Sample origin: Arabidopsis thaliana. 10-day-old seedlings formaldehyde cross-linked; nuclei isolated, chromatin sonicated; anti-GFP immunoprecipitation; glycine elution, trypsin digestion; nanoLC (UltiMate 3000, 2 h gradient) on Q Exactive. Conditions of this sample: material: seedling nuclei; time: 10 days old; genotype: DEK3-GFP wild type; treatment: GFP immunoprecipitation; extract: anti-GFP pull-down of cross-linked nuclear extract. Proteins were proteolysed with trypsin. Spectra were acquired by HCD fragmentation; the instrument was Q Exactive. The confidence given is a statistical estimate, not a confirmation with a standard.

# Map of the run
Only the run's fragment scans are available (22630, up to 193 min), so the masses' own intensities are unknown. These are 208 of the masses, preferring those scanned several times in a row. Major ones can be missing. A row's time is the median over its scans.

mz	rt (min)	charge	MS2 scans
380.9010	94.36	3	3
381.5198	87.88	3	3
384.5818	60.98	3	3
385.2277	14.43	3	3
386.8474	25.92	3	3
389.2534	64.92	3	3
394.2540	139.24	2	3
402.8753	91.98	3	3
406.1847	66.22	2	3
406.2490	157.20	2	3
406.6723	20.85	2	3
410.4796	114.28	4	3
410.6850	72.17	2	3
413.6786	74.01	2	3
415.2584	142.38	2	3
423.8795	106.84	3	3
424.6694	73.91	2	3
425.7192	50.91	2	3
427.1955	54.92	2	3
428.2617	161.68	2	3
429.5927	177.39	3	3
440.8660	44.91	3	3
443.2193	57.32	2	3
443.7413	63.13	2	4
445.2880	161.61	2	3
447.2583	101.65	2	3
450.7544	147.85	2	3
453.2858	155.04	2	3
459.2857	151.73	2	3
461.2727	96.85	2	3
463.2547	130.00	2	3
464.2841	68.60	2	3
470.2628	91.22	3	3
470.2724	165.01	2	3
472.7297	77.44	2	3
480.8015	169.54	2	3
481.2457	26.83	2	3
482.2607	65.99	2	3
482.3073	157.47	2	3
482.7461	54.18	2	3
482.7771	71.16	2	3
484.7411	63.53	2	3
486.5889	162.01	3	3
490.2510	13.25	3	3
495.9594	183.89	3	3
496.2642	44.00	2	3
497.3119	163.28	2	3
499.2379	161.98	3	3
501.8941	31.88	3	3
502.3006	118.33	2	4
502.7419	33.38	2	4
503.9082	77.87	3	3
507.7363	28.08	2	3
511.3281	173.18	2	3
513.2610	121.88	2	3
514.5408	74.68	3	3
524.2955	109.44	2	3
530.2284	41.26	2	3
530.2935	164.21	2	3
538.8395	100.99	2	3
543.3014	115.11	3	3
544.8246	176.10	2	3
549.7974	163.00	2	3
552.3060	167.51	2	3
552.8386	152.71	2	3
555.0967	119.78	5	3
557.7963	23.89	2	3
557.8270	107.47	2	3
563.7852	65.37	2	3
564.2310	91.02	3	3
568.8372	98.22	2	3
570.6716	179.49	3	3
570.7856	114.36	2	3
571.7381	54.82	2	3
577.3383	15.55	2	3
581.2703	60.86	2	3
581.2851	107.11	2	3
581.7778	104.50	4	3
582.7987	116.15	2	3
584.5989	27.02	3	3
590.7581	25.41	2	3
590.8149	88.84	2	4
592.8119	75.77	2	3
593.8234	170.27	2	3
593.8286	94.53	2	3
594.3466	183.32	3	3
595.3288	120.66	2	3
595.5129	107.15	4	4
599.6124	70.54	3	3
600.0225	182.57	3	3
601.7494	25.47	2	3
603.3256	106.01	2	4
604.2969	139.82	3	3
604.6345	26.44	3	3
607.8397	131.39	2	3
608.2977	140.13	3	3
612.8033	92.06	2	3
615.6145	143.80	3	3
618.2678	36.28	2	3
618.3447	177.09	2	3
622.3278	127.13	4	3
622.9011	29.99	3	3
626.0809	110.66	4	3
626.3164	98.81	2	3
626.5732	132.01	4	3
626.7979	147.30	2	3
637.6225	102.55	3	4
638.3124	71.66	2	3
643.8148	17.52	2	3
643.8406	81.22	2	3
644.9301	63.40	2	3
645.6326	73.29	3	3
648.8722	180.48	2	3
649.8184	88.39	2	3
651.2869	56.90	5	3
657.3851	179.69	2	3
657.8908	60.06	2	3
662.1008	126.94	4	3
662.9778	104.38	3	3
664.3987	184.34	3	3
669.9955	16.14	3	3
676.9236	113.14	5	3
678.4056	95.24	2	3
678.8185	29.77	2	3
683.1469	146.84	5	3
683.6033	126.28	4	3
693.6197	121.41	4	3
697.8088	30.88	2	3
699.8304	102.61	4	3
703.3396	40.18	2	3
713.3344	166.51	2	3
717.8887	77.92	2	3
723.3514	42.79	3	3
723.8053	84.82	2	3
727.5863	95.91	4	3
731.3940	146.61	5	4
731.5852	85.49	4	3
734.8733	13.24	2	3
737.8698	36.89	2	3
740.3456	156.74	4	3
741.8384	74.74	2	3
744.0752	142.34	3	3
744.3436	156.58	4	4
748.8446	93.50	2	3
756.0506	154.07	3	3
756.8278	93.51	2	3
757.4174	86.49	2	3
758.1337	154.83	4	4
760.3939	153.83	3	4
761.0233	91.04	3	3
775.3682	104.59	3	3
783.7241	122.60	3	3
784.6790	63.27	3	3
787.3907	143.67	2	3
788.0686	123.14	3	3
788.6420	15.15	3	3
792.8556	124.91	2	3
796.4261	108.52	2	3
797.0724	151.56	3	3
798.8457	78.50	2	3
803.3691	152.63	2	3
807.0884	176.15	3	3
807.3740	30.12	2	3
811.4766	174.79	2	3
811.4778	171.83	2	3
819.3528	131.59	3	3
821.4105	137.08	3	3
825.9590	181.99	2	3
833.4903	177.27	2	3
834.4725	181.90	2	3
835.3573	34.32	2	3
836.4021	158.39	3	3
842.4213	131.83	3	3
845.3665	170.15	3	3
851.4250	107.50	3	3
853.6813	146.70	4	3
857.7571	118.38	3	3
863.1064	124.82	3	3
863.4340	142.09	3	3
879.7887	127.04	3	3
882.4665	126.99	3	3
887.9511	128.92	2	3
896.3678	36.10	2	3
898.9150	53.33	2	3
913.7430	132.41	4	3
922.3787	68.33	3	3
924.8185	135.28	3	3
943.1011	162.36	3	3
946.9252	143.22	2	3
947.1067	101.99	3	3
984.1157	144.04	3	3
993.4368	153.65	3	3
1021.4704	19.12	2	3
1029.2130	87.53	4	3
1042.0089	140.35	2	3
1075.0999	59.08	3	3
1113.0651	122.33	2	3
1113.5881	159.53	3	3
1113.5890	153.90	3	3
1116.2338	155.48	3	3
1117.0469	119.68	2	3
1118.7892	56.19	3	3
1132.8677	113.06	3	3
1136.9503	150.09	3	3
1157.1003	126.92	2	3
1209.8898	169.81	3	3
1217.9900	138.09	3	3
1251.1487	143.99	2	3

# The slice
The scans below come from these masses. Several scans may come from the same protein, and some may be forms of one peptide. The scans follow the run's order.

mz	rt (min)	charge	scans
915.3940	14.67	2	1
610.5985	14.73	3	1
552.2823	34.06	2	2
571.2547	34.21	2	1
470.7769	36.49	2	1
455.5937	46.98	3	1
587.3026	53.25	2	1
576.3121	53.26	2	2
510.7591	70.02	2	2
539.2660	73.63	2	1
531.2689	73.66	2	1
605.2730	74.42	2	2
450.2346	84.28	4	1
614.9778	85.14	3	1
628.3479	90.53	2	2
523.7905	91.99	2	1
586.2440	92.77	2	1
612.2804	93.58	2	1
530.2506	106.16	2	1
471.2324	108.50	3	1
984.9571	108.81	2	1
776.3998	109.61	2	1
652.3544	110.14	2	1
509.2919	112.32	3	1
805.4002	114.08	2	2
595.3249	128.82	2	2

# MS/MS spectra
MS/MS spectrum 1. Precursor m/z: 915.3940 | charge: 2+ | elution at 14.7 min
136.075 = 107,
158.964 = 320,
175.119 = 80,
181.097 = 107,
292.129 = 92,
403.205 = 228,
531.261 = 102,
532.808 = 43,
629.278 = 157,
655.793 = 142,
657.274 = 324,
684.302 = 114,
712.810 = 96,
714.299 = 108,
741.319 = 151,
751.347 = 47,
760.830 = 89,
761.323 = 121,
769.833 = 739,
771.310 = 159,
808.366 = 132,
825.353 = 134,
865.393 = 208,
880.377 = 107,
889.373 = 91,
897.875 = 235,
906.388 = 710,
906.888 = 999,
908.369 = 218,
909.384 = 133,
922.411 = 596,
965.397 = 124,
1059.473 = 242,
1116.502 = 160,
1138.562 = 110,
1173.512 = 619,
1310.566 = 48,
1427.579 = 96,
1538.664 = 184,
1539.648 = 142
Sequence: YQGGGGHGGHGGGGYQGGGGR (confidence 99%)
Source protein: Glycine-rich protein 3 short isoform (GRP3S, Q9ZSJ6)
Fragment matches: immonium Y at 136.075, y(1) at 175.119, b(2) at 292.129, y(5) at 403.205, y(6) at 531.261, a(7) at 629.278, y(15)^2 at 655.793, b(7) at 657.274, y(16)^2 at 684.302, y(17)^2 at 712.810, b(8) at 714.299, y(18)^2 at 741.319, y(8) at 751.347, y(19)-17^2 at 761.323, y(19)^2 at 769.833, b(9) at 771.310, y(9) at 808.366, y(20)-17^2 at 825.353, y(10) at 865.393, a(10) at 880.377, prec-18^2 at 906.388, prec-17^2 at 906.888, b(10) at 908.369, y(11) at 922.411, b(11) at 965.397, y(12) at 1059.473, y(13) at 1116.502, y(14) at 1173.512, y(15) at 1310.566, b(16) at 1427.579, y(19) at 1538.664

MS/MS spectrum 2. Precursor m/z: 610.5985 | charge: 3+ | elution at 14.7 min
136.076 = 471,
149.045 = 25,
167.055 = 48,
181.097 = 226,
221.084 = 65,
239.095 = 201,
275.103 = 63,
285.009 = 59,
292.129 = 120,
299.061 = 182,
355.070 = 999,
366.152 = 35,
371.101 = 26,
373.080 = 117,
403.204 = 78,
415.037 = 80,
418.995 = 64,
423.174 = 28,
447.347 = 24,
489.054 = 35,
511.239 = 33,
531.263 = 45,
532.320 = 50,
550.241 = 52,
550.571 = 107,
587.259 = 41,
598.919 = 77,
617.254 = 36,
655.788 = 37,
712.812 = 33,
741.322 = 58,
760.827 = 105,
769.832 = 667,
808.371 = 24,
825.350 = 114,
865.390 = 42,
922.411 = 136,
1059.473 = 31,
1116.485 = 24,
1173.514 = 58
Same neutral mass as scan 1, in a different charge state and at about the same time. Shared peaks include scan 1's y(11), y(12), y(13), y(14), y(15)^2, y(17)^2, y(18)^2 and y(19)^2.
Sequence: YQGGGGHGGHGGGGYQGGGGR (confidence 99%)
Source protein: Glycine-rich protein 3 short isoform (GRP3S, Q9ZSJ6)
Fragment matches: immonium Y at 136.076, b(2)-17 at 275.103, b(2) at 292.129, y(5) at 403.204, y(6) at 531.263, y(13)-17^2 at 550.241, y(14)^2 at 587.259, y(15)^2 at 655.788, y(17)^2 at 712.812, y(18)^2 at 741.322, y(19)^2 at 769.832, y(9) at 808.371, y(20)-17^2 at 825.350, y(10) at 865.390, y(11) at 922.411, y(12) at 1059.473, y(13) at 1116.485, y(14) at 1173.514

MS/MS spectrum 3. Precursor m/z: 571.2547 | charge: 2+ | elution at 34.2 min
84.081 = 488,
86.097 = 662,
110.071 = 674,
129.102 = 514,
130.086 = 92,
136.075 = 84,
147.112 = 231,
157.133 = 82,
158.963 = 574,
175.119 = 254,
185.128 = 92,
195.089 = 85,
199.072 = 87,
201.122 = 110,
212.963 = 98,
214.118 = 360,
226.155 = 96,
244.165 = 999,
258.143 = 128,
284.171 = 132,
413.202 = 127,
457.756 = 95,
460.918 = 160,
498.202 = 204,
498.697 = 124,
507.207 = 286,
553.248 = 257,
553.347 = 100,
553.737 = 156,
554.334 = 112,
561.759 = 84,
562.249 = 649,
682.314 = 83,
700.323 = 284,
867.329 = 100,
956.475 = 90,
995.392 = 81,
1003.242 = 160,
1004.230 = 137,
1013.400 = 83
Sequence: unknown

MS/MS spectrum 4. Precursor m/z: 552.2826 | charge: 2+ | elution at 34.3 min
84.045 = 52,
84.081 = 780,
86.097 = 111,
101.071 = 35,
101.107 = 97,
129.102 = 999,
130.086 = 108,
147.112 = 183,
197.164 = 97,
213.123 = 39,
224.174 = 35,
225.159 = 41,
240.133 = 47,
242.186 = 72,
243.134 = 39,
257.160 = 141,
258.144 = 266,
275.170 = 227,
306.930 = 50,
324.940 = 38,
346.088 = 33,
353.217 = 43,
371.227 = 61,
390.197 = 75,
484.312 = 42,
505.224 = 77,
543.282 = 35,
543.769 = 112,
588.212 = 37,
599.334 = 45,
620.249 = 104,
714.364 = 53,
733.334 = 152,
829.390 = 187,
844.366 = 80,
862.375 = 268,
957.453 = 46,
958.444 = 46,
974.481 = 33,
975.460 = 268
Sequence: KLEIDDDQK (confidence 99%)
Source protein: Small ribosomal subunit protein eS6y (RPS6B, P51430) (or a close relative)
Fragment matches: immonium E-18 at 84.045, immonium K-17 at 84.081, immonium L/I at 86.097, immonium Q at 101.071, a(1) at 101.107, y(1)-18 at 129.102, y(1)-17 at 130.086, y(1) at 147.112, b(2)-18 at 224.174, b(2)-17 at 225.159, b(2) at 242.186, internal LE at 243.134, y(2)-18 at 257.160, y(2)-17 at 258.144, y(2) at 275.170, internal DDD at 346.088, b(3)-18 at 353.217, b(3) at 371.227, y(3) at 390.197, b(4) at 484.312, y(4) at 505.224, prec-17^2 at 543.769, b(5) at 599.334, y(5) at 620.249, b(6) at 714.364, y(6) at 733.334, b(7) at 829.390, y(7)-18 at 844.366, y(7) at 862.375, b(8) at 957.453, y(8) at 975.460

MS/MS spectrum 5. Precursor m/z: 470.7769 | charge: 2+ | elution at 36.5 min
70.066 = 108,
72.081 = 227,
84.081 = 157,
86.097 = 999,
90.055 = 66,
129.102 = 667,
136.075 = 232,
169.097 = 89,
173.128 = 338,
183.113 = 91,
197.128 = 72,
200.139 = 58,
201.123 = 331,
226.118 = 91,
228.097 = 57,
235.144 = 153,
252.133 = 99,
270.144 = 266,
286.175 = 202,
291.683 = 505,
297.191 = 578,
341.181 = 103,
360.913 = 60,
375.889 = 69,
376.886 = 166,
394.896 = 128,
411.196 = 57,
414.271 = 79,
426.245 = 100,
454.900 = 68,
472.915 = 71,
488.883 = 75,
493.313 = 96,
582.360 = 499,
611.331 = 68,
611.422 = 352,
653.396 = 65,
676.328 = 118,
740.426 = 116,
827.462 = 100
Sequence: LSSAPAKPVA (confidence 99%)
Source protein: Small ribosomal subunit protein eS6y (RPS6B, P51430)
Fragment matches: immonium P at 70.066, immonium V at 72.081, immonium K-17 at 84.081, immonium L/I at 86.097, y(1) at 90.055, internal AP at 169.097, a(2) at 173.128, b(2)-18 at 183.113, internal PV at 197.128, internal AK at 200.139, b(2) at 201.123, b(3)-18 at 270.144, y(3) at 286.175, y(6)^2 at 291.683, internal PAK at 297.191, b(4)-18 at 341.181, y(4) at 414.271, internal PAKPV at 493.313, y(6) at 582.360, y(7) at 653.396, y(8) at 740.426, y(9) at 827.462

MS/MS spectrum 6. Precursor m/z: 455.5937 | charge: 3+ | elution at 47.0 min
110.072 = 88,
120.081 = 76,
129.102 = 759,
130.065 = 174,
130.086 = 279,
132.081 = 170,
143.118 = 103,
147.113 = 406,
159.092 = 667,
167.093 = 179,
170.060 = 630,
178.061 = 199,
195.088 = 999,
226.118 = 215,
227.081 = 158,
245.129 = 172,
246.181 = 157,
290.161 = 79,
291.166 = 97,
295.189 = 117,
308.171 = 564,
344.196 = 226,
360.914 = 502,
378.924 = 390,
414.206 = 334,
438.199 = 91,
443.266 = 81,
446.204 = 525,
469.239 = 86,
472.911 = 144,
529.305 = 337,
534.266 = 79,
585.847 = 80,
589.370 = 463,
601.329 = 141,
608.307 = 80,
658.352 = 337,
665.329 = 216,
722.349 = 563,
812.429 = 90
Sequence: GHLPENKPFVVK (confidence 99%)
Source protein: Large ribosomal subunit protein uL15y (RPL27AB, Q9LR33) (or a close relative)
Fragment matches: immonium H at 110.072, immonium F at 120.081, y(1)-18 at 129.102, y(1)-17 at 130.086, y(1) at 147.113, a(2) at 167.093, b(2) at 195.088, y(2) at 246.181, b(3)-18 at 290.161, y(5)^2 at 295.189, b(3) at 308.171, internal PFV at 344.196, internal PFVV at 443.266, internal PENK at 469.239, y(9)^2 at 529.305, b(5) at 534.266, y(10)^2 at 585.847, y(5) at 589.370

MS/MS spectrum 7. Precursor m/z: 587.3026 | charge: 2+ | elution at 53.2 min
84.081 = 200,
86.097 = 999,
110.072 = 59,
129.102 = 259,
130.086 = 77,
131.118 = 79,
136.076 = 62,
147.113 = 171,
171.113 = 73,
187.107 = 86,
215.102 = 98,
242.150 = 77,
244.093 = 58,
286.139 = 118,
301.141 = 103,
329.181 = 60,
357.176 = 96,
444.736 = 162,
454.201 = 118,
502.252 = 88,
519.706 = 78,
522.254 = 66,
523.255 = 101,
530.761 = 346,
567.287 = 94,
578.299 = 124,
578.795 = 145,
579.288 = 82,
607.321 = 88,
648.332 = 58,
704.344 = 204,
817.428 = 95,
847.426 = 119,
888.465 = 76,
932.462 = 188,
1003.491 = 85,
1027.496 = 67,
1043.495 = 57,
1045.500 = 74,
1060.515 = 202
Sequence: no reliable match

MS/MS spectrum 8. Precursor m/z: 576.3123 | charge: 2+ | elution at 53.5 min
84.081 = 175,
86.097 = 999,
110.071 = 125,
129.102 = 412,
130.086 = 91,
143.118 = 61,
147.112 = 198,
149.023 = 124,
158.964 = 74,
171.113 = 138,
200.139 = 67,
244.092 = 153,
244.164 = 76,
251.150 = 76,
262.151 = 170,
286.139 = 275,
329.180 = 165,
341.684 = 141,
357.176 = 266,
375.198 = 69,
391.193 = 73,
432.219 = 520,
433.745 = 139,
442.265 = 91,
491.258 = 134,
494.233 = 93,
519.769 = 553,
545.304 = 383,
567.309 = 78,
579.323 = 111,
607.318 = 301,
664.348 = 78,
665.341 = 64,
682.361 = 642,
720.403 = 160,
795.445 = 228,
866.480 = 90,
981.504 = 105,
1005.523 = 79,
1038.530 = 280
Sequence: IGDALHIGGGNK (confidence 99%)
Source protein: Dehydrin HIRD11 (HIRD11, Q9SLJ2)
Fragment matches: immonium K-17 at 84.081, immonium L/I at 86.097, immonium H at 110.071, y(1)-18 at 129.102, y(1)-17 at 130.086, a(2) at 143.118, y(1) at 147.112, b(2) at 171.113, internal GDA at 244.092, internal LH at 251.150, b(3) at 286.139, a(4) at 329.180, y(7)^2 at 341.684, b(4) at 357.176, y(4) at 375.198, y(5) at 432.219, y(9)^2 at 433.745, y(10)^2 at 491.258, y(11)^2 at 519.769, y(6) at 545.304, prec-18^2 at 567.309, a(6) at 579.323, b(6) at 607.318, y(7)-17 at 665.341, y(7) at 682.361, b(7) at 720.403, y(8) at 795.445, y(9) at 866.480, y(10) at 981.504, y(11) at 1038.530

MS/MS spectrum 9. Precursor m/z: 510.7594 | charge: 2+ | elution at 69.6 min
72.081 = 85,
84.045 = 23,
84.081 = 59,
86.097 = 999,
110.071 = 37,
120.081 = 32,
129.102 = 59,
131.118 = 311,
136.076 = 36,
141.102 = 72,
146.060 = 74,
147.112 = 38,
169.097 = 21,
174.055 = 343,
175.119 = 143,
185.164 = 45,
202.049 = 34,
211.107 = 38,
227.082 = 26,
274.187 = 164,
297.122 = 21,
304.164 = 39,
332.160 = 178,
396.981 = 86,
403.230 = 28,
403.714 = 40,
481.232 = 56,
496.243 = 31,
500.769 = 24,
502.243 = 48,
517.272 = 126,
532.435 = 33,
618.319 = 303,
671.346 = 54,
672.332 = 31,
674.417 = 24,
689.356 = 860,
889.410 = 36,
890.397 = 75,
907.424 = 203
Sequence: LW(+31.99)ATNEVR (confidence 90%)
Source protein: Large ribosomal subunit protein eL20y (RPL18AB, P51418)
Fragment matches: immonium V at 72.081, immonium E-18 at 84.045, immonium L/I at 86.097, y(1) at 175.119, y(2) at 274.187, a(2) at 304.164, b(2) at 332.160, y(3) at 403.230, prec-17^2 at 502.243, y(4) at 517.272, y(5) at 618.319, y(6)-18 at 671.346, y(6)-17 at 672.332, y(6) at 689.356, y(7)-18 at 889.410, y(7)-17 at 890.397, y(7) at 907.424

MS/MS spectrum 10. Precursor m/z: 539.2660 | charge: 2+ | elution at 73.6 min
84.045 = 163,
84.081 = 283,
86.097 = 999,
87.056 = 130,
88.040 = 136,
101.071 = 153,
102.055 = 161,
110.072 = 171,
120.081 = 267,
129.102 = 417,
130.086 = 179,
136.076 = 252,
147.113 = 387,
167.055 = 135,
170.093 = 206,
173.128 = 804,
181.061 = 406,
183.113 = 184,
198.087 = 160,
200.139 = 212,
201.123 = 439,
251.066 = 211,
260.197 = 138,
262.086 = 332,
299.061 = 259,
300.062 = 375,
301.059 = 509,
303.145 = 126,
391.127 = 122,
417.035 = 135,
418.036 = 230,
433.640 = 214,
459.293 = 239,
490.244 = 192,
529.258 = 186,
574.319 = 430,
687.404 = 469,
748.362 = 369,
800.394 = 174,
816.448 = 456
Sequence: NM(+15.99)ELDQAIK (confidence 99%)
Source protein: hypothetical protein (AT9943_LOCUS21364, A0A7G2FDR9)
Fragment matches: immonium E-18 at 84.045, immonium K-17 at 84.081, immonium L/I at 86.097, a(1) at 87.056, immonium D at 88.040, immonium Q at 101.071, immonium E at 102.055, y(1)-18 at 129.102, y(1)-17 at 130.086, y(1) at 147.113, b(2)-64 at 198.087, y(2) at 260.197, b(2) at 262.086, b(3) at 391.127, y(4) at 459.293, y(5) at 574.319, y(6) at 687.404, y(7) at 816.448

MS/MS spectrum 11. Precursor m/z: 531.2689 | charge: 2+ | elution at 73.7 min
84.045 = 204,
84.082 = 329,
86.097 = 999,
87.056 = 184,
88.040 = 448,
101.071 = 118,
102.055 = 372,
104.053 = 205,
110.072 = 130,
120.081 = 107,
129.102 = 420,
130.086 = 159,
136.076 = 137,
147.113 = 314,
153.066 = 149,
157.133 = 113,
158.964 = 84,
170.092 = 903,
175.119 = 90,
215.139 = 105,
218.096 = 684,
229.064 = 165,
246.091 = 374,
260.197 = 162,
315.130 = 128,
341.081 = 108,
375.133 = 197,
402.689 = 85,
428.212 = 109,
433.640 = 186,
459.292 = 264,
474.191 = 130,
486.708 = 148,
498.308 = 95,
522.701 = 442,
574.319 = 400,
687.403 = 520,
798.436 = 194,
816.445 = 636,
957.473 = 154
Compared with scan 10, this peptide measures about 15.99 Da lighter. Recurring here: that scan's y(1), y(2), y(4), y(5), y(6) and y(7). Shifted by that mass: that scan's b(2) to 246.091, b(3) to 375.133.
Sequence: NMELDQAIK (confidence 99%)
Source protein: hypothetical protein (AT9943_LOCUS21364, A0A7G2FDR9)
Fragment matches: immonium E-18 at 84.045, immonium K-17 at 84.082, immonium L/I at 86.097, a(1) at 87.056, immonium D at 88.040, immonium Q at 101.071, immonium E at 102.055, immonium M at 104.053, y(1)-18 at 129.102, y(1)-17 at 130.086, y(1) at 147.113, a(2) at 218.096, b(2)-17 at 229.064, b(2) at 246.091, y(2) at 260.197, internal DQA at 315.130, b(3) at 375.133, internal LDQA at 428.212, y(4) at 459.292, y(5) at 574.319, y(6) at 687.403, y(7)-18 at 798.436, y(7) at 816.445

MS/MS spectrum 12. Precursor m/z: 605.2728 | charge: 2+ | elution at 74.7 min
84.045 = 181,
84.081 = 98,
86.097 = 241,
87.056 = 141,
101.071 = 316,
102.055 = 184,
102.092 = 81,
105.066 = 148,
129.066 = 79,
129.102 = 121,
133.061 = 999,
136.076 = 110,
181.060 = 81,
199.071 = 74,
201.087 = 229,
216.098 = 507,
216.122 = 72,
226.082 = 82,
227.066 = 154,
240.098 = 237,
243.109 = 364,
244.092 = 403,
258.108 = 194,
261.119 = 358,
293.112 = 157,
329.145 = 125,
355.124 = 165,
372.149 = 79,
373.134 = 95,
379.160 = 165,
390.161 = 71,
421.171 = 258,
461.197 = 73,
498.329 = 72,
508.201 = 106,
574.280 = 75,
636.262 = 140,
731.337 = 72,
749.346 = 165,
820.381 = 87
Sequence: SQYEQLAEQN (confidence 99%)
Fragment matches: immonium E-18 at 84.045, immonium L/I at 86.097, immonium N at 87.056, immonium Q at 101.071, immonium E at 102.055, y(1) at 133.061, immonium Y at 136.076, b(2)-17 at 199.071, internal AE at 201.087, b(2) at 216.098, internal EQ-18 at 240.098, y(2)-18 at 243.109, y(2)-17 at 244.092, internal EQ at 258.108, y(2) at 261.119, internal YE at 293.112, internal AEQ at 329.145, y(3)-18 at 372.149, y(3)-17 at 373.134, b(3) at 379.160, y(3) at 390.161, internal QYE at 421.171, y(4) at 461.197, b(4) at 508.201, y(5) at 574.280, b(5) at 636.262, b(6)-18 at 731.337, b(6) at 749.346, b(7) at 820.381

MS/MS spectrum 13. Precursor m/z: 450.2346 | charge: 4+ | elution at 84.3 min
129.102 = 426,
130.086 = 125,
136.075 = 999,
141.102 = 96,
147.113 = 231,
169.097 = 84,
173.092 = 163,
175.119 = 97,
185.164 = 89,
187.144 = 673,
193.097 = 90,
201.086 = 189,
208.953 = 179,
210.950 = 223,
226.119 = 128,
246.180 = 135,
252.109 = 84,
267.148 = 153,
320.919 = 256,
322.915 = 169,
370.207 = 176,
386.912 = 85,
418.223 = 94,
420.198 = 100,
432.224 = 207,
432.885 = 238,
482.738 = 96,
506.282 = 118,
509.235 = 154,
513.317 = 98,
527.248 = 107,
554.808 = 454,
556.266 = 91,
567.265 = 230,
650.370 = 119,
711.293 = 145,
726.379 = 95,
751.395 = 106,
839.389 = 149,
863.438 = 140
Sequence: AETPAGYPC[+45.9877]IRPIHVK (confidence 90%)
Source protein: Germin-like protein subfamily 3 member 1 (GLP1, P94040)
Fragment matches: y(1)-18 at 129.102, y(1)-17 at 130.086, immonium Y at 136.075, y(1) at 147.113, a(2) at 173.092, b(2) at 201.086, internal PAG at 226.119, y(2) at 246.180, y(9)^3 at 370.207, y(8)^2 at 506.282, b(6)-18 at 509.235, b(6) at 527.248, y(9)^2 at 554.808, internal PC[+45.9877]IRPI at 726.379

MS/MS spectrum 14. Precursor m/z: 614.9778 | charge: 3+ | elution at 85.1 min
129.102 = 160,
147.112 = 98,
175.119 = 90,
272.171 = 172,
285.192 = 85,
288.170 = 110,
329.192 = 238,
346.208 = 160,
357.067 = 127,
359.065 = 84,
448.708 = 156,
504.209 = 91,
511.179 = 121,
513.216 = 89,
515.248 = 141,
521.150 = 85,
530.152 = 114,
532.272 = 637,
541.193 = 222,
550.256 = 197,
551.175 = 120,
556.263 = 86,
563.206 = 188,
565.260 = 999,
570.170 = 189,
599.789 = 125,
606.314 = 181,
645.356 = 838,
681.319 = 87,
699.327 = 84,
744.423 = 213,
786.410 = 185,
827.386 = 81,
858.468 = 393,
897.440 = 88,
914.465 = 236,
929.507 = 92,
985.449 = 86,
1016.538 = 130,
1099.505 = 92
Sequence: not identified

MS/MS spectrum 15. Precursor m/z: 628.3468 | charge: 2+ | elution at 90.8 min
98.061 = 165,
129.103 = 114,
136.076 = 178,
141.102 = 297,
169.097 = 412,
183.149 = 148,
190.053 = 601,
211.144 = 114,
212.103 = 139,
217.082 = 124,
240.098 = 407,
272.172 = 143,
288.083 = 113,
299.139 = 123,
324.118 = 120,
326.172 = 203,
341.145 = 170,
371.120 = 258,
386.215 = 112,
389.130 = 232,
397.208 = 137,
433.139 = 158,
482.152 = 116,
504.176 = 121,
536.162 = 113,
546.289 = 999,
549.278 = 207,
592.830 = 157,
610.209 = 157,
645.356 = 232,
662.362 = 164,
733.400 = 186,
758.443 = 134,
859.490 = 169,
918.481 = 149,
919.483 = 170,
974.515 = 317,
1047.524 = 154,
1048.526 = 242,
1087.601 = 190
Sequence: APLDTLVPQSSK (confidence 99%)
Source protein: Sister chromatid cohesion protein PDS5 homolog D (PDS5D, A8MRD9)
Fragment matches: y(1)-18 at 129.103, a(2) at 141.102, b(2) at 169.097, internal PLD at 326.172, b(4) at 397.208, y(5) at 546.289, y(11)^2 at 592.830, y(6) at 645.356, y(7) at 758.443, y(8) at 859.490, y(9) at 974.515, y(10) at 1087.601

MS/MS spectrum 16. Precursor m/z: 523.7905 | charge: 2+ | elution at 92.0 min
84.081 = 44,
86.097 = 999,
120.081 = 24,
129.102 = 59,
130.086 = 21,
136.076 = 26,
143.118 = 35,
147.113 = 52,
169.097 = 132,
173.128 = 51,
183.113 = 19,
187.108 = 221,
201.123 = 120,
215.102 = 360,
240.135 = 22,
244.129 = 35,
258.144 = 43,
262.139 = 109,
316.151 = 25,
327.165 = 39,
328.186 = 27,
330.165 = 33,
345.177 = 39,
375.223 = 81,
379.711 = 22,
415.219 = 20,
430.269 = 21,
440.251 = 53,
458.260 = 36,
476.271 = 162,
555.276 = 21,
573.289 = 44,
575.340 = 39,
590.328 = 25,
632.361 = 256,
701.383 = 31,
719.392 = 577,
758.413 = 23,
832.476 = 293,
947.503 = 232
Sequence: VDISGVTLDK (confidence 99%)
Source protein: Large ribosomal subunit protein eL6y (RPL6B, Q9C9C6) (or a close relative)
Fragment matches: immonium K-17 at 84.081, immonium L/I at 86.097, y(1)-18 at 129.102, y(1)-17 at 130.086, y(1) at 147.113, internal IS-28 at 173.128, internal IS-18 at 183.113, a(2) at 187.108, internal IS at 201.123, b(2) at 215.102, internal ISG-18 at 240.135, y(2)-18 at 244.129, internal ISG at 258.144, y(2) at 262.139, internal DIS at 316.151, b(3) at 328.186, internal TLD at 330.165, internal SGVT at 345.177, y(3) at 375.223, b(4) at 415.219, y(4)-18 at 458.260, y(4) at 476.271, y(5) at 575.340, y(6) at 632.361, y(7)-18 at 701.383, y(7) at 719.392, y(8) at 832.476, y(9) at 947.503

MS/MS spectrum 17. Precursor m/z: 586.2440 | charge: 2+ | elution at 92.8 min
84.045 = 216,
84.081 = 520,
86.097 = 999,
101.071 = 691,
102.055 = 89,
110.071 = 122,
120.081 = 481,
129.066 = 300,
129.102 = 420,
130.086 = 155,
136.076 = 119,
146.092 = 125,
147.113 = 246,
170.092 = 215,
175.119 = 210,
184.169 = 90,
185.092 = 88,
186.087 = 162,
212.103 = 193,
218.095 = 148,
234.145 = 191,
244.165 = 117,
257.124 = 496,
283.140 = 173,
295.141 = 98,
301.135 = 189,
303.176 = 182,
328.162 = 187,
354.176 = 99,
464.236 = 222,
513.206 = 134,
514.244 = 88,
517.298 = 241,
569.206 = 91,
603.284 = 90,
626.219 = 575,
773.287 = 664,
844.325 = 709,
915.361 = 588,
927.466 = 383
Sequence: AGQAAFGNMC[+45.9877]R (confidence 90%)
Source protein: Large ribosomal subunit protein uL4z (RPL4A, Q9SF40) (or a close relative)
Fragment matches: immonium Q-17 at 84.045, a(2) at 101.071, immonium F at 120.081, b(2) at 129.066, y(1) at 175.119, internal GQ at 186.087, b(3) at 257.124, b(4) at 328.162, b(7) at 603.284, y(5) at 626.219, y(6) at 773.287, y(7) at 844.325, y(8) at 915.361

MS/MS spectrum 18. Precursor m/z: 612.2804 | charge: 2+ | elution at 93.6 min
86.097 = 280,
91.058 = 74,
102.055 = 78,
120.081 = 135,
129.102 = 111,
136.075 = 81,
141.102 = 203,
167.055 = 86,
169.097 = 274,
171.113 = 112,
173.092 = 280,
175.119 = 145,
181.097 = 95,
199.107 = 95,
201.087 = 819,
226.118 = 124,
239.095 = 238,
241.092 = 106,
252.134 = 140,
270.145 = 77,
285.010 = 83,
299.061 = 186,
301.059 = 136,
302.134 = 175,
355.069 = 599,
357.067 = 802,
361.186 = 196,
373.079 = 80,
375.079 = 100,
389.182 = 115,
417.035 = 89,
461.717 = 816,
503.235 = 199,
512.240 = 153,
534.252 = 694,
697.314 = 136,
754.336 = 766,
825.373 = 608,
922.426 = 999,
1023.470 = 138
Sequence: AETPAGYPC[+45.9877]IR (confidence 90%)
Source protein: Germin-like protein subfamily 3 member 1 (GLP1, P94040)
Fragment matches: immonium L/I at 86.097, immonium E at 102.055, immonium Y at 136.075, internal PA-28 at 141.102, internal PA at 169.097, internal TP-28 at 171.113, a(2) at 173.092, y(1) at 175.119, internal TP-18 at 181.097, internal TP at 199.107, b(2) at 201.087, internal PAG at 226.118, internal TPA-18 at 252.134, internal TPA at 270.145, b(3) at 302.134, internal PAGY at 389.182, y(8)^2 at 461.717, y(9)-18^2 at 503.235, y(9)^2 at 512.240, y(4) at 534.252, y(5) at 697.314, y(6) at 754.336, y(7) at 825.373, y(8) at 922.426, y(9) at 1023.470

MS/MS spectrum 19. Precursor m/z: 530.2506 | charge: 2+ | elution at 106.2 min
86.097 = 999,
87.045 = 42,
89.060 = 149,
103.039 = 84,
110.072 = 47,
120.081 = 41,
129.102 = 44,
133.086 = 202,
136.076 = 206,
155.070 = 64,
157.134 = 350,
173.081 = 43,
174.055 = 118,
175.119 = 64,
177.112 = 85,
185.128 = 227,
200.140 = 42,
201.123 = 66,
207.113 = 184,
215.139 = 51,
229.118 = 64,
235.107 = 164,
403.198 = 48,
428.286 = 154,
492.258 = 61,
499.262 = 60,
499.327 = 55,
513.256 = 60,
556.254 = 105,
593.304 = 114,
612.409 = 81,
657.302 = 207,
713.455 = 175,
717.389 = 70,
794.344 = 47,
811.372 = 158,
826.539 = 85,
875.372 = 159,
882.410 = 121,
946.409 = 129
Sequence: LAW(+31.99)TAM(+15.99)YR (confidence 90%)
Source protein: Large ribosomal subunit protein eL24y (RPL24B, P38666)
Fragment matches: immonium L/I at 86.097, immonium Y at 136.076, a(2) at 157.134, y(1) at 175.119, b(2) at 185.128, b(3) at 403.198, y(4)-64 at 492.258, y(4) at 556.254, y(5)-64 at 593.304, y(5) at 657.302, y(6)-64 at 811.372, y(6) at 875.372, y(7)-64 at 882.410, y(7) at 946.409

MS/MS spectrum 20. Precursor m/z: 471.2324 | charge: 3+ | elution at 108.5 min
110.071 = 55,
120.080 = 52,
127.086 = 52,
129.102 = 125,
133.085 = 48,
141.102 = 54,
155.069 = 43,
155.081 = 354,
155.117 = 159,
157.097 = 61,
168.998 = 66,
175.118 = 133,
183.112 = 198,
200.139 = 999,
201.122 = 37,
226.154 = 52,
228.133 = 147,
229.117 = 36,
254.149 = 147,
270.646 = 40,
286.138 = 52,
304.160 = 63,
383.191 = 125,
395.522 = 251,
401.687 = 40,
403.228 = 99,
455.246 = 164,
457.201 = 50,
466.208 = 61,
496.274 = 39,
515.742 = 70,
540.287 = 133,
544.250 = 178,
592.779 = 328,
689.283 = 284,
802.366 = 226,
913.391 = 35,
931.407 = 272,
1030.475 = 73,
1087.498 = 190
Sequence: NLPGVELC[+45.9877]HVER (confidence 90%)
Source protein: Large ribosomal subunit protein uL4z (RPL4A, Q9SF40) (or a close relative)
Fragment matches: immonium H at 110.071, internal PG-28 at 127.086, internal GV-28 at 129.102, internal PG at 155.081, internal GV at 157.097, y(1) at 175.118, a(2) at 200.139, internal VE-28 at 201.122, b(2) at 228.133, internal VE at 229.117, internal PGV at 254.149, y(4)^2 at 270.646, internal GVE at 286.138, y(2) at 304.160, internal PGVE at 383.191, y(10)^3 at 395.522, y(6)^2 at 401.687, y(3) at 403.228, y(7)-18^2 at 457.201, y(7)^2 at 466.208, internal PGVEL at 496.274, y(8)^2 at 515.742, y(4) at 540.287, y(9)^2 at 544.250, y(10)^2 at 592.779, y(5) at 689.283, y(6) at 802.366, y(7)-18 at 913.391, y(7) at 931.407, y(8) at 1030.475, y(9) at 1087.498

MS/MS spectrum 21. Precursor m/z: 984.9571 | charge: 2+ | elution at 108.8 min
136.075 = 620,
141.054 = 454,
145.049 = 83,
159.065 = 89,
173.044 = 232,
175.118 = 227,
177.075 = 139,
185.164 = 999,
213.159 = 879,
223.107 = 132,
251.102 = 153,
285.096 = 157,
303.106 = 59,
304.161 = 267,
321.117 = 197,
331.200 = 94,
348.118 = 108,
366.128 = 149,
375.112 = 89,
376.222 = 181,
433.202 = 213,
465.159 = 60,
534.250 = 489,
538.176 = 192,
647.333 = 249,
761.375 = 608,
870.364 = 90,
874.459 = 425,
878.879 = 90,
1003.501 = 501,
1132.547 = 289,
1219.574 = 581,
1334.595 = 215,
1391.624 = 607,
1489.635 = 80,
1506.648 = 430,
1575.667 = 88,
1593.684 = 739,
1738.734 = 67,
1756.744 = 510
Sequence: VIYSDGDSEELNLTEER (confidence 99%)
Source protein: Sister chromatid cohesion protein PDS5 homolog D (PDS5D, A8MRD9)
Fragment matches: immonium Y at 136.075, y(1) at 175.118, a(2) at 185.164, b(2) at 213.159, internal YS-28 at 223.107, internal YS at 251.102, y(2) at 304.161, internal YSD-18 at 348.118, internal YSD at 366.128, internal SDGD at 375.112, b(3) at 376.222, y(3) at 433.202, y(4) at 534.250, y(5) at 647.333, y(6) at 761.375, y(15)-17^2 at 870.364, y(7) at 874.459, y(15)^2 at 878.879, y(8) at 1003.501, y(9) at 1132.547, y(10) at 1219.574, y(11) at 1334.595, y(12) at 1391.624, y(13)-17 at 1489.635, y(13) at 1506.648, y(14)-18 at 1575.667, y(14) at 1593.684, y(15)-18 at 1738.734, y(15) at 1756.744

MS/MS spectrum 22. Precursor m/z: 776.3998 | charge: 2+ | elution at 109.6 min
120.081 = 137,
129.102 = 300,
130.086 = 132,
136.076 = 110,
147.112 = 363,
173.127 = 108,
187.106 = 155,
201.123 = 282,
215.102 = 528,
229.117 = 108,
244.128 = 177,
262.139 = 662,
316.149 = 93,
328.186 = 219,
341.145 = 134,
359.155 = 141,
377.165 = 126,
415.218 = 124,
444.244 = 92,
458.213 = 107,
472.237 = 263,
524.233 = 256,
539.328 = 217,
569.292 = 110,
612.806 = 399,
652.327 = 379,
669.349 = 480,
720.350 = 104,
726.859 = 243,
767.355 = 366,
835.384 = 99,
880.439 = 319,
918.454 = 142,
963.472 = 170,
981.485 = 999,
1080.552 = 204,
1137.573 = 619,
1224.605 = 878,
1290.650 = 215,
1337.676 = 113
Compared with scan 16, this peptide measures about 505.22 Da heavier. Recurring here: that scan's b(2), b(3), b(4), y(1) and y(2). Moved by the same mass: scan 16's y(3) to 880.439 (y(7) here), y(4) to 981.485 (y(8) here), y(5) to 1080.552 (y(9) here), y(6) to 1137.573 (y(10) here), y(7) to 1224.605 (y(11) here).
Sequence: VDISGVTLDKFDDK (confidence 99%)
Source protein: Large ribosomal subunit protein eL6y (RPL6B, Q9C9C6) (or a close relative)
Fragment matches: immonium F at 120.081, y(1)-18 at 129.102, y(1)-17 at 130.086, y(1) at 147.112, internal IS-28 at 173.127, a(2) at 187.106, internal IS at 201.123, b(2) at 215.102, internal DI at 229.117, y(2)-18 at 244.128, y(2) at 262.139, internal DIS at 316.149, b(3) at 328.186, y(3)-18 at 359.155, y(3) at 377.165, b(4) at 415.218, a(5) at 444.244, b(5) at 472.237, y(4) at 524.233, y(10)^2 at 569.292, y(11)^2 at 612.806, y(5) at 652.327, y(12)^2 at 669.349, y(13)^2 at 726.859, y(6) at 767.355, y(7) at 880.439, y(8)-18 at 963.472, y(8) at 981.485, y(9) at 1080.552, y(10) at 1137.573, y(11) at 1224.605, b(12) at 1290.650

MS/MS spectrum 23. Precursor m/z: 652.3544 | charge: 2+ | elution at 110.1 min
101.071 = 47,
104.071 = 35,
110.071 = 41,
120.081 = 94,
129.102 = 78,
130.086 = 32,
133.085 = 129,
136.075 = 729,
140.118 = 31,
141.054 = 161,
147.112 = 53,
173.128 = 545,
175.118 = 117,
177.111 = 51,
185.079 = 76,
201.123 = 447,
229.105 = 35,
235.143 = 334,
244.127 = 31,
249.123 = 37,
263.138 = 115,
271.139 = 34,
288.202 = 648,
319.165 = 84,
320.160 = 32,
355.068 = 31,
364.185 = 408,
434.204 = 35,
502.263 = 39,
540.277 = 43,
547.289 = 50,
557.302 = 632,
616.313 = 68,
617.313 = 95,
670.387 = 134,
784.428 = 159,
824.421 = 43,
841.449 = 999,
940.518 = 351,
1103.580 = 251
Sequence: TVYVGNLPGDIR (confidence 85%)
Fragment matches: immonium Y at 136.075, a(2) at 173.128, y(1) at 175.118, b(2) at 201.123, internal VY-28 at 235.143, internal VY at 263.138, internal VGN at 271.139, y(2) at 288.202, internal YVG at 320.160, b(3) at 364.185, internal YVGN at 434.204, b(5)-18 at 502.263, y(5)-17 at 540.277, y(5) at 557.302, y(6) at 670.387, y(7) at 784.428, y(8)-17 at 824.421, y(8) at 841.449, y(9) at 940.518, y(10) at 1103.580

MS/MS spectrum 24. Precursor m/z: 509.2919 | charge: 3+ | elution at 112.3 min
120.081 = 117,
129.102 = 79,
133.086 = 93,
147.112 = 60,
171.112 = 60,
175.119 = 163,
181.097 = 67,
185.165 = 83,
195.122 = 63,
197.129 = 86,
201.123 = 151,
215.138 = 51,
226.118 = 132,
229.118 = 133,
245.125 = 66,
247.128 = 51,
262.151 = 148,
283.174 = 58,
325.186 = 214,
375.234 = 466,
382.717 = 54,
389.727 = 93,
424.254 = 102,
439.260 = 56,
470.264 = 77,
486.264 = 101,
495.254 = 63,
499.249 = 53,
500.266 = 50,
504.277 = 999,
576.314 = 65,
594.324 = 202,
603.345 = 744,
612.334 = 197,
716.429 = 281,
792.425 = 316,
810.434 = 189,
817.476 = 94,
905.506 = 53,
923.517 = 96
Sequence: unknown

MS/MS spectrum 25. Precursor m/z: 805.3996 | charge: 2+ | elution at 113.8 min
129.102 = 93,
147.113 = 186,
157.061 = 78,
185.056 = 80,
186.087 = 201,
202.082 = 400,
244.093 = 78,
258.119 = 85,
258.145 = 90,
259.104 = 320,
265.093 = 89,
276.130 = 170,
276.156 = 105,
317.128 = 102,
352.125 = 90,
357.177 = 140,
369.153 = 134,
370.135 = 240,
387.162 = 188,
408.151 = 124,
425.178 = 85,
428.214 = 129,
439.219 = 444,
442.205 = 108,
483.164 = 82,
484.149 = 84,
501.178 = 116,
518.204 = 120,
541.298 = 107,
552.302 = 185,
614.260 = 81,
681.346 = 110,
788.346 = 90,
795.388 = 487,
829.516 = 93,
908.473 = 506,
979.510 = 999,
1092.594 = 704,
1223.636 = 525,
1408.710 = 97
Sequence: SNGQMLAINEIYEK (confidence 99%)
Source protein: Large ribosomal subunit protein eL20y (RPL18AB, P51418)
Fragment matches: y(1)-18 at 129.102, y(1) at 147.113, b(2)-17 at 185.056, internal GQ at 186.087, b(2) at 202.082, internal NE at 244.093, y(2)-18 at 258.145, b(3) at 259.104, y(2) at 276.156, internal GQM at 317.128, internal INE at 357.177, b(4)-18 at 369.153, b(4)-17 at 370.135, b(4) at 387.162, internal AINE at 428.214, y(3) at 439.219, b(5)-17 at 501.178, b(5) at 518.204, y(4) at 552.302, b(6)-17 at 614.260, y(5) at 681.346, y(6) at 795.388, y(7) at 908.473, y(8) at 979.510, y(9) at 1092.594, y(10) at 1223.636, y(12) at 1408.710

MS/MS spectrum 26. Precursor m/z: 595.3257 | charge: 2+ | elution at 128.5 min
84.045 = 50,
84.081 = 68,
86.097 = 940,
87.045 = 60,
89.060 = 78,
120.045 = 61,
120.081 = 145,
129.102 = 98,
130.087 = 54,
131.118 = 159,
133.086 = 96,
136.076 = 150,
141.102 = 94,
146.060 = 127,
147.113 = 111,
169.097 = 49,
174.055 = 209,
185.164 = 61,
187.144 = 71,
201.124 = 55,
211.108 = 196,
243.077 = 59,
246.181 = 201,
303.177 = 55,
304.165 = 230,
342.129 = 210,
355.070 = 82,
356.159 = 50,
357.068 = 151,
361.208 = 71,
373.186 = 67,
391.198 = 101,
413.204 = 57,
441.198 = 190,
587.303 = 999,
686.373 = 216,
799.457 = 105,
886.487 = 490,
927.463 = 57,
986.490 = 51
Sequence: LW(+3.99)SLVPEDVK (confidence 90%)
Source protein: Large ribosomal subunit protein uL15y (RPL27AB, Q9LR33) (or a close relative)
Fragment matches: immonium E-18 at 84.045, immonium K-17 at 84.081, immonium L/I at 86.097, y(1)-18 at 129.102, y(1)-17 at 130.087, y(1) at 147.113, internal SL at 201.124, y(2) at 246.181, b(2) at 304.165, internal PED at 342.129, y(3) at 361.208, b(3)-18 at 373.186, b(3) at 391.198, internal VPED at 441.198, y(5) at 587.303, y(6) at 686.373, y(7) at 799.457, y(8) at 886.487

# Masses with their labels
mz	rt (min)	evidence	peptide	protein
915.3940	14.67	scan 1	YQGGGGHGGHGGGGYQGGGGR	GRP3S
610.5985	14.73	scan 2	YQGGGGHGGHGGGGYQGGGGR	GRP3S
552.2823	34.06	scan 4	KLEIDDDQK	RPS6B (or a close relative)
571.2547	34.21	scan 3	unlabelled	-
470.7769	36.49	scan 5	LSSAPAKPVA	RPS6B
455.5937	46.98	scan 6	GHLPENKPFVVK	RPL27AB (or a close relative)
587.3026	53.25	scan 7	unlabelled	-
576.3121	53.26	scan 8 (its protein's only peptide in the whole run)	IGDALHIGGGNK	HIRD11 (rests on one peptide)
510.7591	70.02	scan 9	LW(+31.99)ATNEVR	RPL18AB
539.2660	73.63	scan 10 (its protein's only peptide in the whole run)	NM(+15.99)ELDQAIK	hypothetical protein (A0A7G2FDR9) (rests on one peptide)
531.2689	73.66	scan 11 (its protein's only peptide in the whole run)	NMELDQAIK	hypothetical protein (A0A7G2FDR9) (rests on one peptide)
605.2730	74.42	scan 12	SQYEQLAEQN	-
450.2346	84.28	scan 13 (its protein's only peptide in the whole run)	AETPAGYPC[+45.9877]IRPIHVK	GLP1 (rests on one peptide)
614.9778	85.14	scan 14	unlabelled	-
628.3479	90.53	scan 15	APLDTLVPQSSK	PDS5D
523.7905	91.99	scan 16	VDISGVTLDK	RPL6B (or a close relative)
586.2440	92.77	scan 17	AGQAAFGNMC[+45.9877]R	RPL4A (or a close relative)
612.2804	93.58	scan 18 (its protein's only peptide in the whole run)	AETPAGYPC[+45.9877]IR	GLP1 (rests on one peptide)
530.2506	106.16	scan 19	LAW(+31.99)TAM(+15.99)YR	RPL24B
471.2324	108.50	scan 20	NLPGVELC[+45.9877]HVER	RPL4A (or a close relative)
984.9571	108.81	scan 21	VIYSDGDSEELNLTEER	PDS5D
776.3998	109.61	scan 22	VDISGVTLDKFDDK	RPL6B (or a close relative)
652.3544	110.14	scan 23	TVYVGNLPGDIR	-
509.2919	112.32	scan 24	unlabelled	-
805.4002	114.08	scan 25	SNGQMLAINEIYEK	RPL18AB
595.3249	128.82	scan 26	LW(+3.99)SLVPEDVK	RPL27AB (or a close relative)

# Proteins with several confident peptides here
- Scans 4 and 5: 2 peptides of Small ribosomal subunit protein eS6y (RPS6B, P51430). These scans cover residues 15-23 and 239-248 of its 249 residues. 1 of the peptides could also come from a close relative.
- Scans 6 and 26: 2 peptides of Large ribosomal subunit protein uL15y (RPL27AB, Q9LR33). These scans cover residues 78-87 and 112-123 of its 146 residues. Each could also come from a close relative.
- Scans 9 and 25: 2 peptides of Large ribosomal subunit protein eL20y (RPL18AB, P51418). These scans cover residues 31-38 and 56-69 of its 178 residues.
- Scans 13 and 18: 2 peptides of Germin-like protein subfamily 3 member 1 (GLP1, P94040). These scans cover residues 30-45 of its 208 residues.
- Scans 15 and 21: 2 peptides of Sister chromatid cohesion protein PDS5 homolog D (PDS5D, A8MRD9). These scans cover residues 502-513 and 590-606 of its 826 residues.
- Scans 16 and 22: 2 peptides of Large ribosomal subunit protein eL6y (RPL6B, Q9C9C6). These scans cover residues 146-159 of its 233 residues. Each could also come from a close relative.
- Scans 17 and 20: 2 peptides of Large ribosomal subunit protein uL4z (RPL4A, Q9SF40). These scans cover residues 92-102 and 229-240 of its 406 residues. Each could also come from a close relative.